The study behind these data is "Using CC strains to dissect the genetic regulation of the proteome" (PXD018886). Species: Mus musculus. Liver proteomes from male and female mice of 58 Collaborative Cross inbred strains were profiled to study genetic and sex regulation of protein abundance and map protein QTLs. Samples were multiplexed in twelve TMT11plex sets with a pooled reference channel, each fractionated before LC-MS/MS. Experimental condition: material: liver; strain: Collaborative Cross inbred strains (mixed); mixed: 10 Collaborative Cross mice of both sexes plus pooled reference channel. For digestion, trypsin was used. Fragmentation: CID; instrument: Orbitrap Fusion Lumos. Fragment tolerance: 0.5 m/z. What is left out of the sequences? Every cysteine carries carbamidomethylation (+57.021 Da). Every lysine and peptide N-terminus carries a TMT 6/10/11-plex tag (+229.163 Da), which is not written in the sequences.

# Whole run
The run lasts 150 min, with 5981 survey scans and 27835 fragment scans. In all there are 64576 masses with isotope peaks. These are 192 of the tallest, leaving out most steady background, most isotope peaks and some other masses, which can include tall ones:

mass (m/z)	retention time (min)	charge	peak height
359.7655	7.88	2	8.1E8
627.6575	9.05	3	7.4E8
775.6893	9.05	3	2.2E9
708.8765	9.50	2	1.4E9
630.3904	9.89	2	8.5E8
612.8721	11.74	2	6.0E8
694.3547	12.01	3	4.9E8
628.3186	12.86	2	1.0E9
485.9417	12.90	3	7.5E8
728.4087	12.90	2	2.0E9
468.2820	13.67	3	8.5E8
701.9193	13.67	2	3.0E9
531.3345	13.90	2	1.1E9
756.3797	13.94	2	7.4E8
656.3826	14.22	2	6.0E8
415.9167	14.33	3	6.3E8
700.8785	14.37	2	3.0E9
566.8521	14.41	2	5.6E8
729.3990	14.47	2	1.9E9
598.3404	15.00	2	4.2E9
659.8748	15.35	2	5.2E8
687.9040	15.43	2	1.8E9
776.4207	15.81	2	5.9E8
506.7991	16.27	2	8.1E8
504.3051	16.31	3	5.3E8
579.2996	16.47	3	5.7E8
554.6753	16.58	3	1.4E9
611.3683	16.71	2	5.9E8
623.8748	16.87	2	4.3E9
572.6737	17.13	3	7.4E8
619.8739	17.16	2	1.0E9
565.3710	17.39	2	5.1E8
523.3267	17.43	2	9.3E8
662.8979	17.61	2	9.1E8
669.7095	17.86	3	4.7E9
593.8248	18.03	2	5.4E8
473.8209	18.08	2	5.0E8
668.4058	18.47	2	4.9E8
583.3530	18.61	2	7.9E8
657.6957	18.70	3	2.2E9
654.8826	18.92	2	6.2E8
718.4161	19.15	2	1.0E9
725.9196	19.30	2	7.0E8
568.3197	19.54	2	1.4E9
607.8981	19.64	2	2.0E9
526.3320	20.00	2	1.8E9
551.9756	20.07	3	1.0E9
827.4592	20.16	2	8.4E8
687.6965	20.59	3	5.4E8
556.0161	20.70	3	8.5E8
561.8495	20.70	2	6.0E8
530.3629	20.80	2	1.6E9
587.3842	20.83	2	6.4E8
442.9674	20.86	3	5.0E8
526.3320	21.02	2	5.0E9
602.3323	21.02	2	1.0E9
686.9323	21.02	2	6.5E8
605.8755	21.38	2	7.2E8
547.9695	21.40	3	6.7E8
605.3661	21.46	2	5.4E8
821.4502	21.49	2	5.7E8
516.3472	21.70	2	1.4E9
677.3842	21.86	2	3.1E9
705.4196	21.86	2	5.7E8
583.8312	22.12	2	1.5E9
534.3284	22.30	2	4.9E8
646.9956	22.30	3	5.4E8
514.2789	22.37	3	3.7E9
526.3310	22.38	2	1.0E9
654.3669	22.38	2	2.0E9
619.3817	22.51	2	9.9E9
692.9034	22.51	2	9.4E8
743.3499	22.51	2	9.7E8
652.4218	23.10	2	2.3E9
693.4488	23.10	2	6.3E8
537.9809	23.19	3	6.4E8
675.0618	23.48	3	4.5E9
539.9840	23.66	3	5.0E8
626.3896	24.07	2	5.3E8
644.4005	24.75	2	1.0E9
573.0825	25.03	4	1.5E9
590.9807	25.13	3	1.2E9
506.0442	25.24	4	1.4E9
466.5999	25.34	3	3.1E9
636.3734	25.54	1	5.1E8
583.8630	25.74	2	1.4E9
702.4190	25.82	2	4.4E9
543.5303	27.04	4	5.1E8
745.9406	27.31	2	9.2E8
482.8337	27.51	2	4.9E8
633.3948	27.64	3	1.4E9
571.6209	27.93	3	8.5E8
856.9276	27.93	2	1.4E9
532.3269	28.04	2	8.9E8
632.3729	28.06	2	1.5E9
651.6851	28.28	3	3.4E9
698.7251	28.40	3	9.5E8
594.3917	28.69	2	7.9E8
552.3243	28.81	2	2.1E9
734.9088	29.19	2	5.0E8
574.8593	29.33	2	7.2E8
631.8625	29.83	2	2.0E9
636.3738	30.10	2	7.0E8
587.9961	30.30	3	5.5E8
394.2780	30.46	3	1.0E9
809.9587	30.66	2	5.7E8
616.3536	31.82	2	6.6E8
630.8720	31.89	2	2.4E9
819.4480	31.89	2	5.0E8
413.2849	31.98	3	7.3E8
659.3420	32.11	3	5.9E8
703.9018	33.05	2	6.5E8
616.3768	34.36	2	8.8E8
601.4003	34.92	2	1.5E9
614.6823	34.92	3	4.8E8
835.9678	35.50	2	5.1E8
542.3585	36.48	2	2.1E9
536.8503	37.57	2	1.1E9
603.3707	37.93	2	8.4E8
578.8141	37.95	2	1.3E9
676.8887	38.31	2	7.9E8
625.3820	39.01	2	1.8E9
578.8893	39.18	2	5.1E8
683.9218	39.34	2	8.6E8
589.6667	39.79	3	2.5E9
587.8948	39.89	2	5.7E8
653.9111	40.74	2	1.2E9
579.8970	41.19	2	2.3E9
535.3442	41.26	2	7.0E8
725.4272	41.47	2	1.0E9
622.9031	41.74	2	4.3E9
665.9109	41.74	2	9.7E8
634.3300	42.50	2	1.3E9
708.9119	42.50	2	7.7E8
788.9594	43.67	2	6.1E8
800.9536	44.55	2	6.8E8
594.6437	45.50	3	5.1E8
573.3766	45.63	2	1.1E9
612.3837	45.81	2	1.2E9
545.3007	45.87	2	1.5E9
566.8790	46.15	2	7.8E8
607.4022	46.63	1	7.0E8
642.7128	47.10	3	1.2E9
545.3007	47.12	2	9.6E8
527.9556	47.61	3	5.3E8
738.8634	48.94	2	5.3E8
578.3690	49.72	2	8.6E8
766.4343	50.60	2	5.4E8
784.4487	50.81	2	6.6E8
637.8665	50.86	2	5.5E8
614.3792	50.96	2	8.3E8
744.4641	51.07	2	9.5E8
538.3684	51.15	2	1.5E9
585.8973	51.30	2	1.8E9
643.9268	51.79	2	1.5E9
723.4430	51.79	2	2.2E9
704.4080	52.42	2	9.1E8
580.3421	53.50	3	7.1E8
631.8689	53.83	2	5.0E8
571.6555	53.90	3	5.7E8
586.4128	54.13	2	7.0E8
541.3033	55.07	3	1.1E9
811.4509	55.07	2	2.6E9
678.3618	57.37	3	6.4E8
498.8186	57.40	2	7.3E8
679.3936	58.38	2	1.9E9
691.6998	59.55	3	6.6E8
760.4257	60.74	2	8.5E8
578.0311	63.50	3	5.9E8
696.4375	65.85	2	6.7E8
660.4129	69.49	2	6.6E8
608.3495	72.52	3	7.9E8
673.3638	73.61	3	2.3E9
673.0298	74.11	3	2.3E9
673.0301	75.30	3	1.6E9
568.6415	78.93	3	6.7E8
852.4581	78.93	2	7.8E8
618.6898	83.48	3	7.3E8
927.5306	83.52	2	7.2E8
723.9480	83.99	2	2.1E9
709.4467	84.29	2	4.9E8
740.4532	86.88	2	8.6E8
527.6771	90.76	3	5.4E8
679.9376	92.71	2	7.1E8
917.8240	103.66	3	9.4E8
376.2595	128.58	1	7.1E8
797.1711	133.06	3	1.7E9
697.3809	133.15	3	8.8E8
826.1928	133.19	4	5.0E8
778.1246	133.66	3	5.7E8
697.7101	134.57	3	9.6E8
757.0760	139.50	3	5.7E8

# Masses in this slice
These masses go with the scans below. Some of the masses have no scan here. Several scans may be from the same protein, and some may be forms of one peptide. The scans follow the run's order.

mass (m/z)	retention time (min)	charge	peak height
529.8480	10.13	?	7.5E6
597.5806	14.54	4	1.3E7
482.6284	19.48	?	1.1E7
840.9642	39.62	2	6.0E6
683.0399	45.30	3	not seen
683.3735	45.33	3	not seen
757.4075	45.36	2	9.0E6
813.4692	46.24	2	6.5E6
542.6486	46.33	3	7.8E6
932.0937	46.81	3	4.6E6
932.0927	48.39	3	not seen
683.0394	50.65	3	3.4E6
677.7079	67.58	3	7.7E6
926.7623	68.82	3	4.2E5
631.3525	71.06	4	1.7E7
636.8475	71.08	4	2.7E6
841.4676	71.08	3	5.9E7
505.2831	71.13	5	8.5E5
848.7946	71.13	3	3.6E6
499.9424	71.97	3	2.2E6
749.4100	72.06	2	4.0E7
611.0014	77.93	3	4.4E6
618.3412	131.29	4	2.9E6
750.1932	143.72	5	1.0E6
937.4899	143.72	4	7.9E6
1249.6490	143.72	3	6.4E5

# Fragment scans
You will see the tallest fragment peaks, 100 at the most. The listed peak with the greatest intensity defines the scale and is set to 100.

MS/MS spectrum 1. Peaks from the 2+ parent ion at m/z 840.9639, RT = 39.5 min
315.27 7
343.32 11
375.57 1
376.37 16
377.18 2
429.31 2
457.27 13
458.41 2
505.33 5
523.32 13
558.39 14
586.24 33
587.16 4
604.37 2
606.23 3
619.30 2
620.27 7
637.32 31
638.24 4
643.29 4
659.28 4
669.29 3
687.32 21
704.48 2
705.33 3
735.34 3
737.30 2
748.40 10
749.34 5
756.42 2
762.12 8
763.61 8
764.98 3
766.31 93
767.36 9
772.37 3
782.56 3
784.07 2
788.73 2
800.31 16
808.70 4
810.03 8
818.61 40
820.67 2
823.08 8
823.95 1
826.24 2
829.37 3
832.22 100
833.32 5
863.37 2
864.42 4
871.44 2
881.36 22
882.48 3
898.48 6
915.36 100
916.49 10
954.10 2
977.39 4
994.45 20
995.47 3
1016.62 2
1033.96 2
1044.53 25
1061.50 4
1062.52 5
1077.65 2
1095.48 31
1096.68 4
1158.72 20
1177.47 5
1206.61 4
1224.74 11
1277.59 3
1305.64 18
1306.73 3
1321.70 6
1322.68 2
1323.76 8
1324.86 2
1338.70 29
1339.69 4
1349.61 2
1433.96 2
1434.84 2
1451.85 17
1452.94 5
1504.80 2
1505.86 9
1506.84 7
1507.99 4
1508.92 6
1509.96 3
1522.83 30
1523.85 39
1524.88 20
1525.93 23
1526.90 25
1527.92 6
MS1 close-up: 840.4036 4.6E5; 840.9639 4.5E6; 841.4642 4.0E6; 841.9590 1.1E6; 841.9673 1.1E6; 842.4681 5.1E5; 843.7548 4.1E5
Explained peaks: 376.37 = y1 +K | 523.32 = y2 +F | 637.32 = y3 +N | 766.31 = y4 +E | 881.36 = y5 +D | 994.45 = y6 +L | 1095.48 = y7 +T | 1224.74 = y8 +E | 1338.70 = y9 +N | 343.32 = b1 +L | 457.27 = b2 +N | 586.24 = b3 +E | 687.32 = b4 +T | 800.31 = b5 +L | 915.36 = b6 +D | 1044.53 = b7 +E | 1305.64 = b9 +NF | 505.33 = y2-H2O | 619.30 = y3-H2O | 620.27 = y3-NH3 | 748.40 = y4-H2O | 863.37 = y5-H2O | 864.42 = y5-NH3 | 977.39 = y6-NH3 | 1077.65 = y7-H2O | 1206.61 = y8-H2O | 669.29 = b4-H2O | 898.48 = b6-NH3 | 315.27 = a1 | 558.39 = a3 | 659.28 = a4 | 772.37 = a5 | 1277.59 = a9 | 832.22 = prec-H2O^2 | 377.18 = y1+i | 458.41 = b2+i | 587.16 = b3+i | 638.24 = y3+i | 767.36 = y4+i | 882.48 = y5+i | 916.49 = b6+i | 995.47 = y6+i | 1306.73 = b9+i | 1339.69 = y9+i
Assignment: LNETLDENFK
Match confidence: confident, 99%
Lower-ranked matches: nothing close

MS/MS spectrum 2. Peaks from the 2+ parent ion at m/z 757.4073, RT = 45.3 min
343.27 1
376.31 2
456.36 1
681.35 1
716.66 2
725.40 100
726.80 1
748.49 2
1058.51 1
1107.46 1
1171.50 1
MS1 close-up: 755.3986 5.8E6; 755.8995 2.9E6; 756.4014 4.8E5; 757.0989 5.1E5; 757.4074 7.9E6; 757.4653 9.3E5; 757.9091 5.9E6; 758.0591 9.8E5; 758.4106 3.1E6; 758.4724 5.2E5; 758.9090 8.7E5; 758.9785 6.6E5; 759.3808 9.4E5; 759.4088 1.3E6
Explained peaks: 1058.51 = y8 | 343.27 = b1 +L | 456.36 = b2 +L | 748.49 = prec-H2O^2
Assignment: LLSNMM(ox)LQYR
Match confidence: likely, 65%
Lower-ranked matches: LLSNM(ox)MLQYR [unlikely, 25%]
The peaks do not settle the modification site.

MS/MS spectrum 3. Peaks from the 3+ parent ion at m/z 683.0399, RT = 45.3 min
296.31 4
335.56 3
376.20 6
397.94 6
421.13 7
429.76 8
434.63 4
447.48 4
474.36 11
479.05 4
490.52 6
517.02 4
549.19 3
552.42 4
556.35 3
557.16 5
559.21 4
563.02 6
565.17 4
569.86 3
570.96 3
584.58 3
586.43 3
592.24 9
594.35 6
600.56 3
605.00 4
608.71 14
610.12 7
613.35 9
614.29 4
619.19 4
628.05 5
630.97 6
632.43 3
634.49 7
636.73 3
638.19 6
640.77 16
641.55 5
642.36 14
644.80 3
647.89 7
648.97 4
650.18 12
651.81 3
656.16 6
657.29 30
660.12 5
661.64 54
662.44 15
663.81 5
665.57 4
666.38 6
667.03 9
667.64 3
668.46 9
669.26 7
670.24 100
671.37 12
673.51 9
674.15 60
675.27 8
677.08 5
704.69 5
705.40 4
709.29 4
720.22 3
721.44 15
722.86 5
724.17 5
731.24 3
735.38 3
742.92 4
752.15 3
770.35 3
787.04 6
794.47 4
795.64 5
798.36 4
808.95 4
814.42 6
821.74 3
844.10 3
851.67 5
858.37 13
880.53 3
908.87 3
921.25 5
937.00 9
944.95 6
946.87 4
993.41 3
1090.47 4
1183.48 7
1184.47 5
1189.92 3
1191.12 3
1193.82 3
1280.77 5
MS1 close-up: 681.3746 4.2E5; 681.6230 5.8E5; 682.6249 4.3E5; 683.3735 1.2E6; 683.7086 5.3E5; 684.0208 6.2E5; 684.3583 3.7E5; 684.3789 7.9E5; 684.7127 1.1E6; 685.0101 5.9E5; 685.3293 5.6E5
Explained peaks: 650.18 = y5 | 721.44 = y6 +A | 858.37 = y7 +H | 1183.48 = y10 +PEV | 592.24 = y10^2 | 640.77 = y11^2 +P | 474.36 = b2 +ML | 670.24 = b4 +PV | 1090.47 = b8 | 937.00 = b15^2 | 642.36 = a4 | 671.37 = b4+i | 1184.47 = y10+i
Assignment: MLPVPPPEVHASM(ox)QLR
Match confidence: confident, 99%
Lower-ranked matches: nothing close

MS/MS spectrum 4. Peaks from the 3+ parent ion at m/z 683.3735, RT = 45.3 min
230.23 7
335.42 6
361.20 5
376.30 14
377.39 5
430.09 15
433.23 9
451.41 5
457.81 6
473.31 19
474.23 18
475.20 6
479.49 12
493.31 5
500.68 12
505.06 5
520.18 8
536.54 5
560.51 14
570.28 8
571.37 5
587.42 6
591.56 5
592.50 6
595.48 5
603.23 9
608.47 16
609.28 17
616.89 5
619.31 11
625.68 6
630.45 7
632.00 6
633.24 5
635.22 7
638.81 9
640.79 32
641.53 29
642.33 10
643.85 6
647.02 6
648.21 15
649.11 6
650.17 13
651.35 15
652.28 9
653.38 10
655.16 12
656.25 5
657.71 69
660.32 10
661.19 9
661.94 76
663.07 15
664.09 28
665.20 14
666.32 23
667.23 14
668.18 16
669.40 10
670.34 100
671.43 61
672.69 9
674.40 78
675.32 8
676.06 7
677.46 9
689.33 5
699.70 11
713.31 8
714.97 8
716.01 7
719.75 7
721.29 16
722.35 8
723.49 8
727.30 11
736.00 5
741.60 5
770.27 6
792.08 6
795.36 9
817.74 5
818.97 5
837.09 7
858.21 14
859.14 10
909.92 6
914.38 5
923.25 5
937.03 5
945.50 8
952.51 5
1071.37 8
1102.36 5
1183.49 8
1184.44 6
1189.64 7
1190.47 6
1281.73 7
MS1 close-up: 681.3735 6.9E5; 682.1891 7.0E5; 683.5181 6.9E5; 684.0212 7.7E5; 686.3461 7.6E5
Explained peaks: 650.17 = y5 | 721.29 = y6 +A | 858.21 = y7 +H | 479.49 = y8^2 +V | 1183.49 = y10 +PE | 640.79 = y11^2 +P | 689.33 = y12^2 +P | 361.20 = b1 +M | 670.34 = b4 +LPV | 1189.64 = b9 | 595.48 = b9^2 | 664.09 = b10^2 +H | 699.70 = b11^2 +A | 937.03 = b15^2 | 722.35 = y6+i | 1184.44 = y10+i | 1190.47 = b9+i
Assignment: MLPVPPPEVHASM(ox)QLR isolated at M+1
Match confidence: confident, 99%
Lower-ranked matches: nothing close

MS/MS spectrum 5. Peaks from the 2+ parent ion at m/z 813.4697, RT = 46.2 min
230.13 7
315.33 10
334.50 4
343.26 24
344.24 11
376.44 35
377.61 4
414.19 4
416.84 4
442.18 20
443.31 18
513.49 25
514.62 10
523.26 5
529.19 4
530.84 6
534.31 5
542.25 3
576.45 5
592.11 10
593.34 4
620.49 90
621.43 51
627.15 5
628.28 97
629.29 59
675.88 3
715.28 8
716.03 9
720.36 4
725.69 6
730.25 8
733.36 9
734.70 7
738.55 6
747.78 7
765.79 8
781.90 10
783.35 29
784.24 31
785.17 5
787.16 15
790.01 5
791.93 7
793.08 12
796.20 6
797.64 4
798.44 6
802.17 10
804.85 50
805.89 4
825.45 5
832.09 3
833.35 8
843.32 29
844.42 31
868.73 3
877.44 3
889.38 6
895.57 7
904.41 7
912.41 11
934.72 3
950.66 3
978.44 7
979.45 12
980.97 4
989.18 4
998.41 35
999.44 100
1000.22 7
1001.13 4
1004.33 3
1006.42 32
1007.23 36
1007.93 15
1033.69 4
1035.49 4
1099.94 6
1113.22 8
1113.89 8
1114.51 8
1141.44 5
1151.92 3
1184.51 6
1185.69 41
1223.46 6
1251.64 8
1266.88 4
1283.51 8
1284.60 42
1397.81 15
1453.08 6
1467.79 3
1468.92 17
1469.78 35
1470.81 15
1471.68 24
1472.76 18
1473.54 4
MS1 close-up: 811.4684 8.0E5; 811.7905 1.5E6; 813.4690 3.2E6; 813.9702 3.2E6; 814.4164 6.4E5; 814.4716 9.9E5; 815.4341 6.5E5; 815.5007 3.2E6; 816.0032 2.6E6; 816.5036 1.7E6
Explained peaks: 376.44 = y1 +K | 523.26 = y2 +F | 620.49 = y3 +P | 783.35 = y4 +Y | 998.41 = y6 +SQ | 1184.51 = y8 +AD | 1283.51 = y9 +V | 343.26 = b1 +L | 442.18 = b2 +V | 513.49 = b3 +A | 628.28 = b4 +D | 715.28 = b5 +S | 843.32 = b6 +Q | 1006.42 = b7 +Y | 825.45 = b6-H2O | 315.33 = a1 | 414.19 = a2 | 978.44 = a7 | 804.85 = prec-H2O^2 | 377.61 = y1+i | 514.62 = b3+i
Assignment: LVADSQYPFK
Match confidence: confident, 99%
Lower-ranked matches: nothing close

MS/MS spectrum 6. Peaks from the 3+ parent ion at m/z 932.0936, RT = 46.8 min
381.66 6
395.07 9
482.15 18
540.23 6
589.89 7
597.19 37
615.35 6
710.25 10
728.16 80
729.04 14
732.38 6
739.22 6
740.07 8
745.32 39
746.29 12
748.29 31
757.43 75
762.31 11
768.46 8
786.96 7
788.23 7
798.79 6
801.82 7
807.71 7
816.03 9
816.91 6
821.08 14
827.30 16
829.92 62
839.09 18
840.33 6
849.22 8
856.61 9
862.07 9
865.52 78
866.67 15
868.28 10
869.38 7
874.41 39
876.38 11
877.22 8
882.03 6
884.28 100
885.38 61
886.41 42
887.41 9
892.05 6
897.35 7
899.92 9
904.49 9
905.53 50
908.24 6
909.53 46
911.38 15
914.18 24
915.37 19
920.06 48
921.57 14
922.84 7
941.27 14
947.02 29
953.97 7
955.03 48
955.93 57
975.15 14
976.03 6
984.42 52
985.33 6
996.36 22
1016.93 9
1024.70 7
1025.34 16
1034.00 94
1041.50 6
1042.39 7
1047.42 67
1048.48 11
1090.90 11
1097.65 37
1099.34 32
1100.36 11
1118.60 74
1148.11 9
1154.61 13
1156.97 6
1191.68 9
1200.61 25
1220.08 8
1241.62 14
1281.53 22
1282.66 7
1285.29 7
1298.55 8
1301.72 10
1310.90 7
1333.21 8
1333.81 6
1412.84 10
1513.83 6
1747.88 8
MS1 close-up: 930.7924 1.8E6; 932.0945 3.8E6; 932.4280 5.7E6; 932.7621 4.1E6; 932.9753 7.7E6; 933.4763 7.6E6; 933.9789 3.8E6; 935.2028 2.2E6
Explained peaks: 395.07 = y3 +GYR | 482.15 = y4 +S | 597.19 = y5 +D | 728.16 = y6 +M | 827.30 = y7 +V | 884.28 = y8 +G | 1047.42 = y9 +Y | 1118.60 = y10 +A | 1281.53 = y11 +Y | 821.08 = y15^2 | 849.22 = y16^2 +G | 899.92 = y17^2 +T | 1016.93 = y19^2 +FS | 615.35 = b4 | 762.31 = b5 +M(ox) | 909.53 = b6 +F | 996.36 = b7 +S | 1097.65 = b8 +T | 1241.62 = b10 +GS | 1298.55 = b11 +G | 1513.83 = b13 +NT | 757.43 = b13^2 | 839.09 = b14^2 +Y | 1747.88 = b15 +A | 874.41 = b15^2 | 955.93 = b16^2 +Y | 984.42 = b17^2 +G | 1034.00 = b18^2 +V | 1099.34 = b19^2 +M | 1156.97 = b20^2 +D | 1200.61 = b21^2 +S | 710.25 = y6-H2O | 768.46 = y14-H2O^2 | 745.32 = b5-NH3 | 829.92 = b14-H2O^2 | 865.52 = b15-H2O^2 | 947.02 = b16-H2O^2 | 1148.11 = b20-H2O^2 | 1191.68 = b21-H2O^2 | 1220.08 = b22-H2O^2 | 1301.72 = b23-H2O^2 | 1154.61 = b9 or y21^2 | 729.04 = y6+i | 746.29 = b5-NH3+i | 885.38 = y8+i | 1048.48 = y9+i | 1282.66 = y11+i
Assignment: LSGQM(ox)FSTGSGNTYAYGVMDSGYR
Match confidence: confident, 99%
Lower-ranked matches: nothing close

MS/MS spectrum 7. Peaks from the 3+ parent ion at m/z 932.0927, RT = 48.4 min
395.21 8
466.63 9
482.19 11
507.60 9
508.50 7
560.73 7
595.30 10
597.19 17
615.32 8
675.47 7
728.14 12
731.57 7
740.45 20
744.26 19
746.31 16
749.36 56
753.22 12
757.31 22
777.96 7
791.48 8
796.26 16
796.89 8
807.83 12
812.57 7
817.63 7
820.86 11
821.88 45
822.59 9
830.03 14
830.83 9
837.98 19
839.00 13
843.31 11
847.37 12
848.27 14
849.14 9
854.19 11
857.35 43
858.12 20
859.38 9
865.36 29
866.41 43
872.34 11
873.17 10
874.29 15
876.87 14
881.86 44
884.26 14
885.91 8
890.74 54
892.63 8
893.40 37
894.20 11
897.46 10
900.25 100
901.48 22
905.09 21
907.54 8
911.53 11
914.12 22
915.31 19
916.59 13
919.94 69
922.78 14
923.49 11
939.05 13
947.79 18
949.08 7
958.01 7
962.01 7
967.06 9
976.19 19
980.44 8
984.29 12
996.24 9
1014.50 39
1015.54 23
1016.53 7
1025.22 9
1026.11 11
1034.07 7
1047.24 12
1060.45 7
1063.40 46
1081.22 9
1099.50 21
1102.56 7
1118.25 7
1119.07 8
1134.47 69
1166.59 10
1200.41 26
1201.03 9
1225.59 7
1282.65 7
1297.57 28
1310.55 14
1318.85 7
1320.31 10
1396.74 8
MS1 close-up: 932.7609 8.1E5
Same precursor as scan 6, but 2 min later. A modification may sit on another residue here, which would move the fragments between the two sites. Shared peaks include that scan's b4, b19^2, b21^2, y3, y4 and y5.
Explained peaks: 395.21 = y3 +GYR | 482.19 = y4 +S | 597.19 = y5 +D | 744.26 = y6 +M(ox) | 843.31 = y7 +V | 900.25 = y8 +G | 1063.40 = y9 +Y | 1134.47 = y10 +A | 1297.57 = y11 +Y | 757.31 = y13^2 +NT | 857.35 = y16^2 +GSG | 615.32 = b4 | 746.31 = b5 +M | 893.40 = b6 +F | 980.44 = b7 +S | 1225.59 = b10 +TGS | 1282.65 = b11 +G | 749.36 = b13^2 +NT | 866.41 = b15^2 +YA | 1026.11 = b18^2 +YGV | 1099.50 = b19^2 +M(ox) | 1200.41 = b21^2 +DS | 1310.55 = b23^2 +GY | 740.45 = b13-H2O^2 | 821.88 = b14-H2O^2 | 939.05 = b16-H2O^2
Assignment: LSGQMFSTGSGNTYAYGVM(ox)DSGYR
Match confidence: confident, 99%
Lower-ranked matches: nothing close

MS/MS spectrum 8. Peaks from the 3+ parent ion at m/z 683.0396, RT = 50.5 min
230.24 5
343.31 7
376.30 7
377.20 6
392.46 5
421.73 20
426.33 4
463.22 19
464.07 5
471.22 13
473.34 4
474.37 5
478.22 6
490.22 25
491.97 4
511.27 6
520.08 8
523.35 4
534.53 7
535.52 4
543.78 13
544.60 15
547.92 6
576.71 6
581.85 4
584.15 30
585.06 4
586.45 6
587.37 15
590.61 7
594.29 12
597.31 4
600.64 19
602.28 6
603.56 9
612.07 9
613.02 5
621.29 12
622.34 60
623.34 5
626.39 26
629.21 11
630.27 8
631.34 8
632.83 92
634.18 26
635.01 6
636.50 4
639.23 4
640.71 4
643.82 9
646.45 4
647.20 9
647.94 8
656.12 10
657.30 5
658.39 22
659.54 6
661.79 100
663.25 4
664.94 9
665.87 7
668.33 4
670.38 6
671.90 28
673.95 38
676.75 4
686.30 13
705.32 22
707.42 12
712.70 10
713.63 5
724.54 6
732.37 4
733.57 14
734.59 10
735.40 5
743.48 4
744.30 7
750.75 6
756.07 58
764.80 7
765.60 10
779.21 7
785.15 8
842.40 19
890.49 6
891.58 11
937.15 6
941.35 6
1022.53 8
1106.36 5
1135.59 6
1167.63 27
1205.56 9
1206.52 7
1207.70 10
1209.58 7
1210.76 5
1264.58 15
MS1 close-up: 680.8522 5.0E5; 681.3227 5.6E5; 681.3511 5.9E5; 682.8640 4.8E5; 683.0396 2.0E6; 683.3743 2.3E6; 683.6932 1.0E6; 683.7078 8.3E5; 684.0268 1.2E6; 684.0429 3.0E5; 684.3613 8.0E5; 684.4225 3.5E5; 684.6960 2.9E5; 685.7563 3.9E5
Explained peaks: 634.18 = y5 | 705.32 = y6 +A | 842.40 = y7 +H | 421.73 = y7^2 | 471.22 = y8^2 +V | 1167.63 = y10 +PE | 584.15 = y10^2 | 1264.58 = y11 +P | 632.83 = y11^2 | 520.08 = y14^3 +PVP | 490.22 = b2 +M(ox)L | 587.37 = b3 +P | 686.30 = b4 +V | 1205.56 = b9 | 603.56 = b9^2 | 671.90 = b10^2 +H | 707.42 = b11^2 +A | 937.15 = b15^2 | 668.33 = b4-H2O | 594.29 = b9-H2O^2 | 658.39 = a4 | 635.01 = y5+i | 1206.52 = b9+i
Assignment: M(ox)LPVPPPEVHASMQLR
Match confidence: confident, 99%
Lower-ranked matches: nothing close

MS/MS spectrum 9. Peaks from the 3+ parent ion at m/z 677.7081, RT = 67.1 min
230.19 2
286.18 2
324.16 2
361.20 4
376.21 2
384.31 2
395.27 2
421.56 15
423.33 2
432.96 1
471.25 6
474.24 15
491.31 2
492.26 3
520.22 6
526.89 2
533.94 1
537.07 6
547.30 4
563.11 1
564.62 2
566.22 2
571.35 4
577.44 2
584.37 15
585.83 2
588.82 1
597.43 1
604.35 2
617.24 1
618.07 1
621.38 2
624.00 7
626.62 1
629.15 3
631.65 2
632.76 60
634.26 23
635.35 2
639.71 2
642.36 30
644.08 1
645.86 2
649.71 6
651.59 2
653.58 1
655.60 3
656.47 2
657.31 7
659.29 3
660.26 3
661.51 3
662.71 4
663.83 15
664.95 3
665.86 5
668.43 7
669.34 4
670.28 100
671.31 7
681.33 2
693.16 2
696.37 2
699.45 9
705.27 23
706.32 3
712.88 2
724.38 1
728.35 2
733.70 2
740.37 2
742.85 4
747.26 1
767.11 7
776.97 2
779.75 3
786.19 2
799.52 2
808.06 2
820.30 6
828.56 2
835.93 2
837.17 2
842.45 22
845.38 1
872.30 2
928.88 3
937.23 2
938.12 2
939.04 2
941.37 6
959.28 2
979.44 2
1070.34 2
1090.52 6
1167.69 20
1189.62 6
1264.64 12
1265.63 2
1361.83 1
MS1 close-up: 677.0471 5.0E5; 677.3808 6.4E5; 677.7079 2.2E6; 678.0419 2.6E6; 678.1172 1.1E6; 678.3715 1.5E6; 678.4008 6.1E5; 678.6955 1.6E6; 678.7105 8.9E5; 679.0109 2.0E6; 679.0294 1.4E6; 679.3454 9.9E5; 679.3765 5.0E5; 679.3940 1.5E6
Relative to scan 8, the neutral mass is about 15.99 Da lighter. The peaks in common include that scan's y6, y7, y7^2, y8^2, y10, y10^2, y11 and y11^2. Shifted by that mass, divided by the ion's charge: that scan's b2 to 474.24, b3 to 571.35, b4 to 670.28, b9 to 1189.62, b10^2 to 663.83.
Explained peaks: 547.30 = y4 | 634.26 = y5 +S | 705.27 = y6 +A | 842.45 = y7 +H | 421.56 = y7^2 | 941.37 = y8 +V | 471.25 = y8^2 | 1070.34 = y9 +E | 1167.69 = y10 +P | 584.37 = y10^2 | 1264.64 = y11 +P | 632.76 = y11^2 | 835.93 = y15^2 | 361.20 = b1 +M | 474.24 = b2 +L | 571.35 = b3 +P | 670.28 = b4 +V | 1090.52 = b8 | 1189.62 = b9 +V | 663.83 = b10^2 +H | 699.45 = b11^2 +A | 742.85 = b12^2 +S | 872.30 = b14^2 +MQ | 928.88 = b15^2 +L | 642.36 = a4 | 635.35 = y5+i | 671.31 = b4+i | 706.32 = y6+i | 1265.63 = y11+i
Assignment: MLPVPPPEVHASMQLR
Match confidence: confident, 99%
Lower-ranked matches: nothing close

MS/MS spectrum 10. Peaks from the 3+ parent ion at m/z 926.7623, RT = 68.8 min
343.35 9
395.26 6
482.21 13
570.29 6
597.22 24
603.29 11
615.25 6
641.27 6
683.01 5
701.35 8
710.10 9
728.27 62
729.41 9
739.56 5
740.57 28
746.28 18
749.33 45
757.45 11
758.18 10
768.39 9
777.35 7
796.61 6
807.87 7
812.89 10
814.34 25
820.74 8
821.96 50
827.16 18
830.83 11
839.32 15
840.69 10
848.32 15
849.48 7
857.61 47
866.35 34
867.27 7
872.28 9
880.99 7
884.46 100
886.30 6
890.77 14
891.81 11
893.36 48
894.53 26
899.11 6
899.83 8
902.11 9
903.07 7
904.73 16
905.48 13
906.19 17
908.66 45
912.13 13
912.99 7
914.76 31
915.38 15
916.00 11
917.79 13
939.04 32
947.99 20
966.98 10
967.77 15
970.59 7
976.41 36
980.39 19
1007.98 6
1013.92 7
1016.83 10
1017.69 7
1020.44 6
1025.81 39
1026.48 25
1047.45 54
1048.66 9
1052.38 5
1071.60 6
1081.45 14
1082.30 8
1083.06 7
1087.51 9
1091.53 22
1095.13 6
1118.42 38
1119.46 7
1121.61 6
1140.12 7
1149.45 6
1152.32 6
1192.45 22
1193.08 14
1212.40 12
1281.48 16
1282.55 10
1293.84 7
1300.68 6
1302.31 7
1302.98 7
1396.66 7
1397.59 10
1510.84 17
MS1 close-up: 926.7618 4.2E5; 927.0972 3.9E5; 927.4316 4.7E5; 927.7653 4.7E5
Relative to scan 7, the neutral mass is about 15.99 Da lighter. Recurring here: that scan's b5, b6, b7, b15^2, b18^2, y3, y4 and y5. Moved by the same mass, divided by the ion's charge: scan 7's b19^2 to 1091.53, b21^2 to 1192.45, y6 to 728.27, y7 to 827.16, y8 to 884.46.
Explained peaks: 395.26 = y3 +GYR | 482.21 = y4 +S | 597.22 = y5 +D | 728.27 = y6 +M | 827.16 = y7 +V | 884.46 = y8 +G | 1047.45 = y9 +Y | 1118.42 = y10 +A | 1281.48 = y11 +Y | 641.27 = y11^2 | 777.35 = y14^2 +GNT | 820.74 = y15^2 +S | 899.83 = y17^2 +TG | 343.35 = b1 +L | 615.25 = b4 +SGQ | 746.28 = b5 +M | 893.36 = b6 +F | 980.39 = b7 +S | 1081.45 = b8 +T | 1396.66 = b12 | 830.83 = b14^2 +TY | 866.35 = b15^2 +A | 947.99 = b16^2 +Y | 976.41 = b17^2 +G | 1025.81 = b18^2 +V | 1091.53 = b19^2 +M | 1192.45 = b21^2 +DS | 768.39 = y14-H2O^2 | 1007.98 = y19-H2O^2 | 821.96 = b14-H2O^2 | 857.61 = b15-H2O^2 | 939.04 = b16-H2O^2 | 1140.12 = b20-H2O^2 | 749.33 = b13^2 or y13^2 | 1016.83 = y19^2 or b18-H2O^2 | 729.41 = y6+i | 894.53 = b6+i | 1119.46 = y10+i
Assignment: LSGQMFSTGSGNTYAYGVMDSGYR
Match confidence: confident, 99%
Lower-ranked matches: nothing close

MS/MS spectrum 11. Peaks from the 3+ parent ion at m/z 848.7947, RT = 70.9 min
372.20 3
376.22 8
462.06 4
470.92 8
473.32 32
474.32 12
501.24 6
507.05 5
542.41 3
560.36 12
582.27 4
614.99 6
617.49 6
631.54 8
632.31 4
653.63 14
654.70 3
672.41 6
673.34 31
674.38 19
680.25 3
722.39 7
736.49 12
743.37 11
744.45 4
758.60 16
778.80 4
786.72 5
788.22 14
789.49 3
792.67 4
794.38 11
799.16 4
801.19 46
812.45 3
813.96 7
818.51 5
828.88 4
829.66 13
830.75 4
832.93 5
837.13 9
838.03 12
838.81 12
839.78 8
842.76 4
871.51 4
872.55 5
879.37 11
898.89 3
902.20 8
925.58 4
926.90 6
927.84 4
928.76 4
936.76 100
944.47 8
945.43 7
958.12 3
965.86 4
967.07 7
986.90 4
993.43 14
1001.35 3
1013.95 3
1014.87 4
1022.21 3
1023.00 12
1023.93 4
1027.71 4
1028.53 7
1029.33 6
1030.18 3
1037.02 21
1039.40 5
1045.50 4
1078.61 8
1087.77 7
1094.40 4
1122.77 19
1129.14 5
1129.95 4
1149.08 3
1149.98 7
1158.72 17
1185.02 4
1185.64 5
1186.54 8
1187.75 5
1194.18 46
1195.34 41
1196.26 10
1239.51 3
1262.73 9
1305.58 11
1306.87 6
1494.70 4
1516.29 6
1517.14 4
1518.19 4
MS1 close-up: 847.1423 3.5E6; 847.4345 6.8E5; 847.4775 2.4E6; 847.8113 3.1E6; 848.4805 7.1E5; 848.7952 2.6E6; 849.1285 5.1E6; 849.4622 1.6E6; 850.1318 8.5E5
Explained peaks: 376.22 = y1 +K | 473.32 = y2 +P | 560.36 = y3 +S | 673.34 = y4 +I | 788.22 = y5 +D | 944.47 = y7 +GV | 1305.58 = y10 +PLE(na) | 653.63 = y10^2 | 758.60 = y12^2 +PL | 794.38 = y13^2 +A | 1023.00 = y18^2 | 1122.77 = y20^2 +AE | 372.20 = b2 +AA | 501.24 = b3 +E | 672.41 = b5 +NG | 743.37 = b6 +A | 871.51 = b7 +Q | 1239.51 = b11 | 801.19 = b14^2 +PLE(na) | 829.66 = b15^2 +G | 879.37 = b16^2 +V | 993.43 = b18^2 +DI | 1037.02 = b19^2 +S | 936.76 = b17^2 or y16^2 | 474.32 = y2+i | 744.45 = b6+i
Assignment: AAENGAQSAPLPLEGVDISPK with a sodium ion in place of a proton (+21.982 Da); the site is not settled
Match confidence: probable, 90%
Lower-ranked matches: nothing close

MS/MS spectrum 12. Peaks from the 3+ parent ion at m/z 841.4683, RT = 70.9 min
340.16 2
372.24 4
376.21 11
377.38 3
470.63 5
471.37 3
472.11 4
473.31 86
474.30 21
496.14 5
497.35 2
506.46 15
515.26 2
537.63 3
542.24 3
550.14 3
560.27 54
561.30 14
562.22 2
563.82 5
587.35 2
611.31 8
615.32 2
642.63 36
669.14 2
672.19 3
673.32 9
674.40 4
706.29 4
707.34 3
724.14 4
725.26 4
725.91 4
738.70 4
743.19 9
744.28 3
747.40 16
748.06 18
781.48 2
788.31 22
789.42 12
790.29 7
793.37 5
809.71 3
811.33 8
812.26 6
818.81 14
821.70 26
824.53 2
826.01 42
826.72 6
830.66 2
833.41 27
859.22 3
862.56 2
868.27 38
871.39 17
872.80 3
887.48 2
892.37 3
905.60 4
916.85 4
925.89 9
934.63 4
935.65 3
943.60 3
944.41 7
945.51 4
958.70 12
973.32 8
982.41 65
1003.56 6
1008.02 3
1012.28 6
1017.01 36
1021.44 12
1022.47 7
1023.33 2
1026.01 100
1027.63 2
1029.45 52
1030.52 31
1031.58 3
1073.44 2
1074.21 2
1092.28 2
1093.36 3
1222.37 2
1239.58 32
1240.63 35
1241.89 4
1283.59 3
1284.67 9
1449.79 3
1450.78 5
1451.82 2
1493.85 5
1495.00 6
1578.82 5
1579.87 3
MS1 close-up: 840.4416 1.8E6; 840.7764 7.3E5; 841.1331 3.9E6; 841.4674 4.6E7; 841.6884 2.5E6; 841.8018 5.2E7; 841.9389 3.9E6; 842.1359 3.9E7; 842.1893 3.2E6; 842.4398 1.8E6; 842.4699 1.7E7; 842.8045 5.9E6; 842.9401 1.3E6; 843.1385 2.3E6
Relative to scan 11, the neutral mass is about 21.98 Da lighter. The peaks in common include scan 11's b7, b11, y1, y2, y3, y4, y5 and y7. Shifted by that mass, divided by the ion's charge: scan 11's b15^2 to 818.81, b16^2 to 868.27, b18^2 to 982.41, b19^2 to 1026.01, y10 to 1283.59.
Explained peaks: 376.21 = y1 +K | 473.31 = y2 +P | 560.27 = y3 +S | 673.32 = y4 +I | 788.31 = y5 +D | 887.48 = y6 +V | 944.41 = y7 +G | 1283.59 = y10 +PLE | 642.63 = y10^2 | 1493.85 = y12 +PL | 747.40 = y12^2 | 372.24 = b2 +AA | 615.32 = b4 +EN | 743.19 = b6 +GA | 871.39 = b7 +Q | 1029.45 = b9 +SA | 563.82 = b10^2 +P | 1239.58 = b11 +L | 1449.79 = b13 +PL | 1578.82 = b14 +E | 818.81 = b15^2 +G | 868.27 = b16^2 +V | 982.41 = b18^2 +DI | 1026.01 = b19^2 +S | 611.31 = b11-H2O^2 | 925.89 = y16^2 or b17^2 | 377.38 = y1+i | 474.30 = y2+i | 561.30 = y3+i | 674.40 = y4+i | 744.28 = b6+i | 789.42 = y5+i | 1030.52 = b9+i | 1495.00 = y12+i | 1579.87 = b14+i
Assignment: AAENGAQSAPLPLEGVDISPK
Match confidence: confident, 99%
Lower-ranked matches: nothing close

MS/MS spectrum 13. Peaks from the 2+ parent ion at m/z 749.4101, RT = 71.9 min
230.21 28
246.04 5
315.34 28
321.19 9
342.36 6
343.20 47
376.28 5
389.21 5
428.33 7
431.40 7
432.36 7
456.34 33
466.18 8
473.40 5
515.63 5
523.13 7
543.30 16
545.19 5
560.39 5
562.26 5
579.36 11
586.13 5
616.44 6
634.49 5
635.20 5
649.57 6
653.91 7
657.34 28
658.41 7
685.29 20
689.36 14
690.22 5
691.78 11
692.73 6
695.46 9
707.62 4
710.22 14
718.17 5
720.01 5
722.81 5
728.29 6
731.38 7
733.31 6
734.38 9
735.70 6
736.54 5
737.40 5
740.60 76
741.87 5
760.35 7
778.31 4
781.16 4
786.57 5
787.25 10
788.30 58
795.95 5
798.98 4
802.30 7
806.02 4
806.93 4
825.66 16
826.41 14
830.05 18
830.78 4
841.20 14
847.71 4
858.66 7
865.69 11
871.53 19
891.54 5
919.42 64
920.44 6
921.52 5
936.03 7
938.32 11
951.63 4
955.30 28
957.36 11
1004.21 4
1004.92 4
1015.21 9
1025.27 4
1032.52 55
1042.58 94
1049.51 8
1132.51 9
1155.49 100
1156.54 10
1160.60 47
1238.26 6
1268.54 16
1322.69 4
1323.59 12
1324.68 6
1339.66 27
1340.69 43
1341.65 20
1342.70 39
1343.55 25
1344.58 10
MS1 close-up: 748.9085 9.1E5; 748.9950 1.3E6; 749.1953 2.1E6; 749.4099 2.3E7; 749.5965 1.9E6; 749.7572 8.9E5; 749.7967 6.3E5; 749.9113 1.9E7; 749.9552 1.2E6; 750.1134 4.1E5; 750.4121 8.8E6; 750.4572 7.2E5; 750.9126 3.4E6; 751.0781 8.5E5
Explained peaks: 466.18 = y3 +QYR | 579.36 = y4 +L | 710.22 = y5 +M | 841.20 = y6 +M | 955.30 = y7 +N | 1042.58 = y8 +S | 1155.49 = y9 +L | 343.20 = b1 +L | 456.34 = b2 +L | 543.30 = b3 +S | 657.34 = b4 +N | 788.30 = b5 +M | 919.42 = b6 +M | 1032.52 = b7 +L | 1160.60 = b8 +Q | 1323.59 = b9 +Y | 321.19 = y2-NH3 | 562.26 = y4-NH3 | 938.32 = y7-NH3 | 315.34 = a1 | 428.33 = a2 | 760.35 = a5 | 740.60 = prec-H2O^2 | 658.41 = b4+i | 920.44 = b6+i | 1156.54 = y9+i | 1324.68 = b9+i
Assignment: LLSNMMLQYR
Match confidence: confident, 99%
Lower-ranked matches: nothing close

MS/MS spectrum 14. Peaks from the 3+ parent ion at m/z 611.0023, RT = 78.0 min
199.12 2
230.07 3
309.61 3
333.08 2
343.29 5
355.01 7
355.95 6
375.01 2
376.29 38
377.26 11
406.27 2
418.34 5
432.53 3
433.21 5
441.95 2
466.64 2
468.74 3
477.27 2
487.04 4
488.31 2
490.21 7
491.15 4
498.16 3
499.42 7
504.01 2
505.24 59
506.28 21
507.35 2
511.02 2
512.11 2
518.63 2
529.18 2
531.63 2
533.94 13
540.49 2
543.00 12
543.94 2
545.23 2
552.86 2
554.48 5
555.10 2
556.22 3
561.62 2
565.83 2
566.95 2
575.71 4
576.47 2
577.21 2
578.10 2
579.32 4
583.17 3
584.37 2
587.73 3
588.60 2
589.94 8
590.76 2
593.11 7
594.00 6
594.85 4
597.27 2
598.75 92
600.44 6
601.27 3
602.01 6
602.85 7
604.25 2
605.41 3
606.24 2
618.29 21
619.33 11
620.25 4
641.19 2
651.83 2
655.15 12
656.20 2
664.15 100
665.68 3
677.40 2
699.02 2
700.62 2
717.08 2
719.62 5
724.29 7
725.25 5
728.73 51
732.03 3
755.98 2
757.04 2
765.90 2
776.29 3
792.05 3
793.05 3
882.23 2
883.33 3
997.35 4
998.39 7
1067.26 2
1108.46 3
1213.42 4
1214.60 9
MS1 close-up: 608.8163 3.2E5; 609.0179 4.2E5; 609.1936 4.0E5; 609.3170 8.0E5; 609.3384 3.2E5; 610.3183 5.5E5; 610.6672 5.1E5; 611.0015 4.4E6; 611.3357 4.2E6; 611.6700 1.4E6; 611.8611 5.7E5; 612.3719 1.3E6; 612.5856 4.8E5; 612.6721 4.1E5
Explained peaks: 376.29 = y1 +K | 505.24 = y2 +E | 618.29 = y3 +L | 343.29 = b1 +I | 490.21 = b2 +F | 724.29 = b4 +SF | 997.35 = b7 +SAD | 543.00 = b8^2 +S | 1213.42 = b9 +E | 664.15 = b10^2 +L | 728.73 = b11^2 +E | 533.94 = b8-H2O^2 | 598.75 = b9-H2O^2 | 655.15 = b10-H2O^2 or b10-NH3^2 | 377.26 = y1+i | 506.28 = y2+i | 619.33 = y3+i
Assignment: IFSFSADSELEK
Match confidence: confident, 99%
Lower-ranked matches: nothing close

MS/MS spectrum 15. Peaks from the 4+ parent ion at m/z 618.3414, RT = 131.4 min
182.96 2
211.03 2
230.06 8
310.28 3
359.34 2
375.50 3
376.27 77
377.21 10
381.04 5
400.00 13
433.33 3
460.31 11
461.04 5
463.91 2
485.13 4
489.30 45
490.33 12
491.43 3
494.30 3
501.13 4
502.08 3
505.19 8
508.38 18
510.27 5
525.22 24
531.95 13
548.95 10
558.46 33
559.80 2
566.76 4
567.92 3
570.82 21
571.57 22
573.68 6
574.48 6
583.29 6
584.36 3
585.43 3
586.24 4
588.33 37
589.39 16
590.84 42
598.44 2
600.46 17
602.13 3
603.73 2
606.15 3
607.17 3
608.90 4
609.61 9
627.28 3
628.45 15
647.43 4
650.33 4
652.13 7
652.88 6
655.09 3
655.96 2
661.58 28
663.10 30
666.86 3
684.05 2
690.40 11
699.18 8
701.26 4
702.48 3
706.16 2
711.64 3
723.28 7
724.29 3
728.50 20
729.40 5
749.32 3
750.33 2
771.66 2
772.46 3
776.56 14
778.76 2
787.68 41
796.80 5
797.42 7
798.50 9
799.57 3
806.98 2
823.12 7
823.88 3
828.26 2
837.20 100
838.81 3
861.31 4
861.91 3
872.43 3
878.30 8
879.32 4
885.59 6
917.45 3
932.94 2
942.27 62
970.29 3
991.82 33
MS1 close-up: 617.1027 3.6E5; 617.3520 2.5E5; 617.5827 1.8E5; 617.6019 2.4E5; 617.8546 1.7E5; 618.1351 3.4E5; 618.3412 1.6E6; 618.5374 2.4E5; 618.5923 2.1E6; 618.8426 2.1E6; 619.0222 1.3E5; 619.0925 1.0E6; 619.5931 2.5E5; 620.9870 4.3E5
Explained peaks: none made
Assignment: no reliable match

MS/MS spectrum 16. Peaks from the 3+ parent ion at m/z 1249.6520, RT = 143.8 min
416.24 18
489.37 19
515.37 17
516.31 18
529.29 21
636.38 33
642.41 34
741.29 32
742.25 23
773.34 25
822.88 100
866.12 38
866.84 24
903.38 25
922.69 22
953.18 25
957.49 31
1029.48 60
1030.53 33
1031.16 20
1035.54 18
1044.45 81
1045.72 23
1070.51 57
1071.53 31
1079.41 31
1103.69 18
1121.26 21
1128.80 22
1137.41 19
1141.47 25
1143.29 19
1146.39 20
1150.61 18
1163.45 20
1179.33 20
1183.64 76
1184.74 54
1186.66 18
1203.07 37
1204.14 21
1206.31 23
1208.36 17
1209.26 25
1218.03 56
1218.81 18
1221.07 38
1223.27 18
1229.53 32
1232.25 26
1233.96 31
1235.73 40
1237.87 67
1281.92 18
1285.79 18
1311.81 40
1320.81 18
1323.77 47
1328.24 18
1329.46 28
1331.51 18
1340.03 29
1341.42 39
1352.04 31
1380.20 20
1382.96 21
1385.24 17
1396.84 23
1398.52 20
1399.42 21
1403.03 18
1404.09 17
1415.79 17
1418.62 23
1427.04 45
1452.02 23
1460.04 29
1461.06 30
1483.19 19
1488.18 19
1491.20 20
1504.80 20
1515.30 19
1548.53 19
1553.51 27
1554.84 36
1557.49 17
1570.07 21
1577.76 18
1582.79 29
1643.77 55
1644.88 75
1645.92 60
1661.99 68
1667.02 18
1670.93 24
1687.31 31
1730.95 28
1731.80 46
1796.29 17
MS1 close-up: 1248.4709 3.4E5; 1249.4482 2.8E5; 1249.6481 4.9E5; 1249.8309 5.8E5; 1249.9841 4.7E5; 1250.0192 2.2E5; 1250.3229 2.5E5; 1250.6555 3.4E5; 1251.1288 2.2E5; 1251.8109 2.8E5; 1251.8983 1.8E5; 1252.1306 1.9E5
Explained peaks: 489.37 = y2 +LK | 636.38 = y3 +F | 773.34 = y4 +H | 1029.48 = y7 +GAQ | 515.37 = y7^2 | 1643.77 = y12 | 1730.95 = y13 +S | 866.12 = y13^2 | 1044.45 = y16^2 +NEL | 1460.04 = y24^2 | 1553.51 = y26^2 +VS | 416.24 = b2 +AD | 529.29 = b3 +I | 642.41 = b4 +I | 741.29 = b5 +V | 957.49 = b7 +SE | 1070.51 = b8 +L | 1183.64 = b9 +L | 1488.18 = b26^2 | 1030.53 = y7+i | 1071.53 = b8+i | 1184.74 = b9+i
Assignment: ADIIVSELLGSFADNELSPECLDGAQHFLK
Match confidence: confident, 99%
Lower-ranked matches: nothing close

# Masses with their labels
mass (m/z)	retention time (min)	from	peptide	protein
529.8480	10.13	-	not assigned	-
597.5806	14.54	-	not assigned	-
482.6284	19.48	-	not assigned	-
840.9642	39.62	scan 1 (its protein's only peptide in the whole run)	LNETLDENFK	Baiap2l1 (rests on one peptide)
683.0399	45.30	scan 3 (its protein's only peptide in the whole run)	MLPVPPPEVHASM(ox)QLR	Gstt2 (rests on one peptide)
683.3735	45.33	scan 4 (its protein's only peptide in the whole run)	MLPVPPPEVHASM(ox)QLR isolated at M+1	Gstt2 (rests on one peptide)
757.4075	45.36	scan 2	LLSNMM(ox)LQYR (site uncertain)	Psmb8
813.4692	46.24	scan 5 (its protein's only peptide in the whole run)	LVADSQYPFK	Ctso (rests on one peptide)
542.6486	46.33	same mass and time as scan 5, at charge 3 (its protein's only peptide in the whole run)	LVADSQYPFK	Ctso (rests on one peptide)
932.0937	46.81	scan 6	LSGQM(ox)FSTGSGNTYAYGVMDSGYR	Psmb8
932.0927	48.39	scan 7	LSGQMFSTGSGNTYAYGVM(ox)DSGYR	Psmb8
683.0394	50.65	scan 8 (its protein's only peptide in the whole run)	M(ox)LPVPPPEVHASMQLR	Gstt2 (rests on one peptide)
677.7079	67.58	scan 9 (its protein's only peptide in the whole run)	MLPVPPPEVHASMQLR	Gstt2 (rests on one peptide)
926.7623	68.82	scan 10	LSGQMFSTGSGNTYAYGVMDSGYR	Psmb8
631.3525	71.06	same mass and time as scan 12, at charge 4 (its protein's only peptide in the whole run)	AAENGAQSAPLPLEGVDISPK	Fkbp4 (rests on one peptide)
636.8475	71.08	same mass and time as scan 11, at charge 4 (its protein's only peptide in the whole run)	AAENGAQSAPLPLEGVDISPK, carrying a sodium ion in place of a proton (+21.982 Da) at an undetermined site	Fkbp4 (rests on one peptide)
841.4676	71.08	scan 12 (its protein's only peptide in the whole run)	AAENGAQSAPLPLEGVDISPK	Fkbp4 (rests on one peptide)
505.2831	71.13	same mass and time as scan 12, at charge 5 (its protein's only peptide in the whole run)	AAENGAQSAPLPLEGVDISPK	Fkbp4 (rests on one peptide)
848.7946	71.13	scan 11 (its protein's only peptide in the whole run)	AAENGAQSAPLPLEGVDISPK with a sodium ion in place of a proton (+21.982 Da); the site is not settled	Fkbp4 (rests on one peptide)
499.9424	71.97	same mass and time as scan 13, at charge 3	LLSNMMLQYR	Psmb8
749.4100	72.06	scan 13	LLSNMMLQYR	Psmb8
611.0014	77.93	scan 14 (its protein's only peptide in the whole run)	IFSFSADSELEK	Arap1 (rests on one peptide)
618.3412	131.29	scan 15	not assigned	-
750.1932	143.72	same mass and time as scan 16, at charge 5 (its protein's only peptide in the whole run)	ADIIVSELLGSFADNELSPECLDGAQHFLK	Prmt5 (rests on one peptide)
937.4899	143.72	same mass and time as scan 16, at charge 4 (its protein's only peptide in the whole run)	ADIIVSELLGSFADNELSPECLDGAQHFLK	Prmt5 (rests on one peptide)
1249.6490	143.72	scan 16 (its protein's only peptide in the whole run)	ADIIVSELLGSFADNELSPECLDGAQHFLK	Prmt5 (rests on one peptide)

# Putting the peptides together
- Scans 2, 6, 7, 10 and 13: 2 peptides of Proteasome subunit beta type-8 (Psmb8, P28063). These scans cover residues 154-163 and 193-216 of its 276 residues.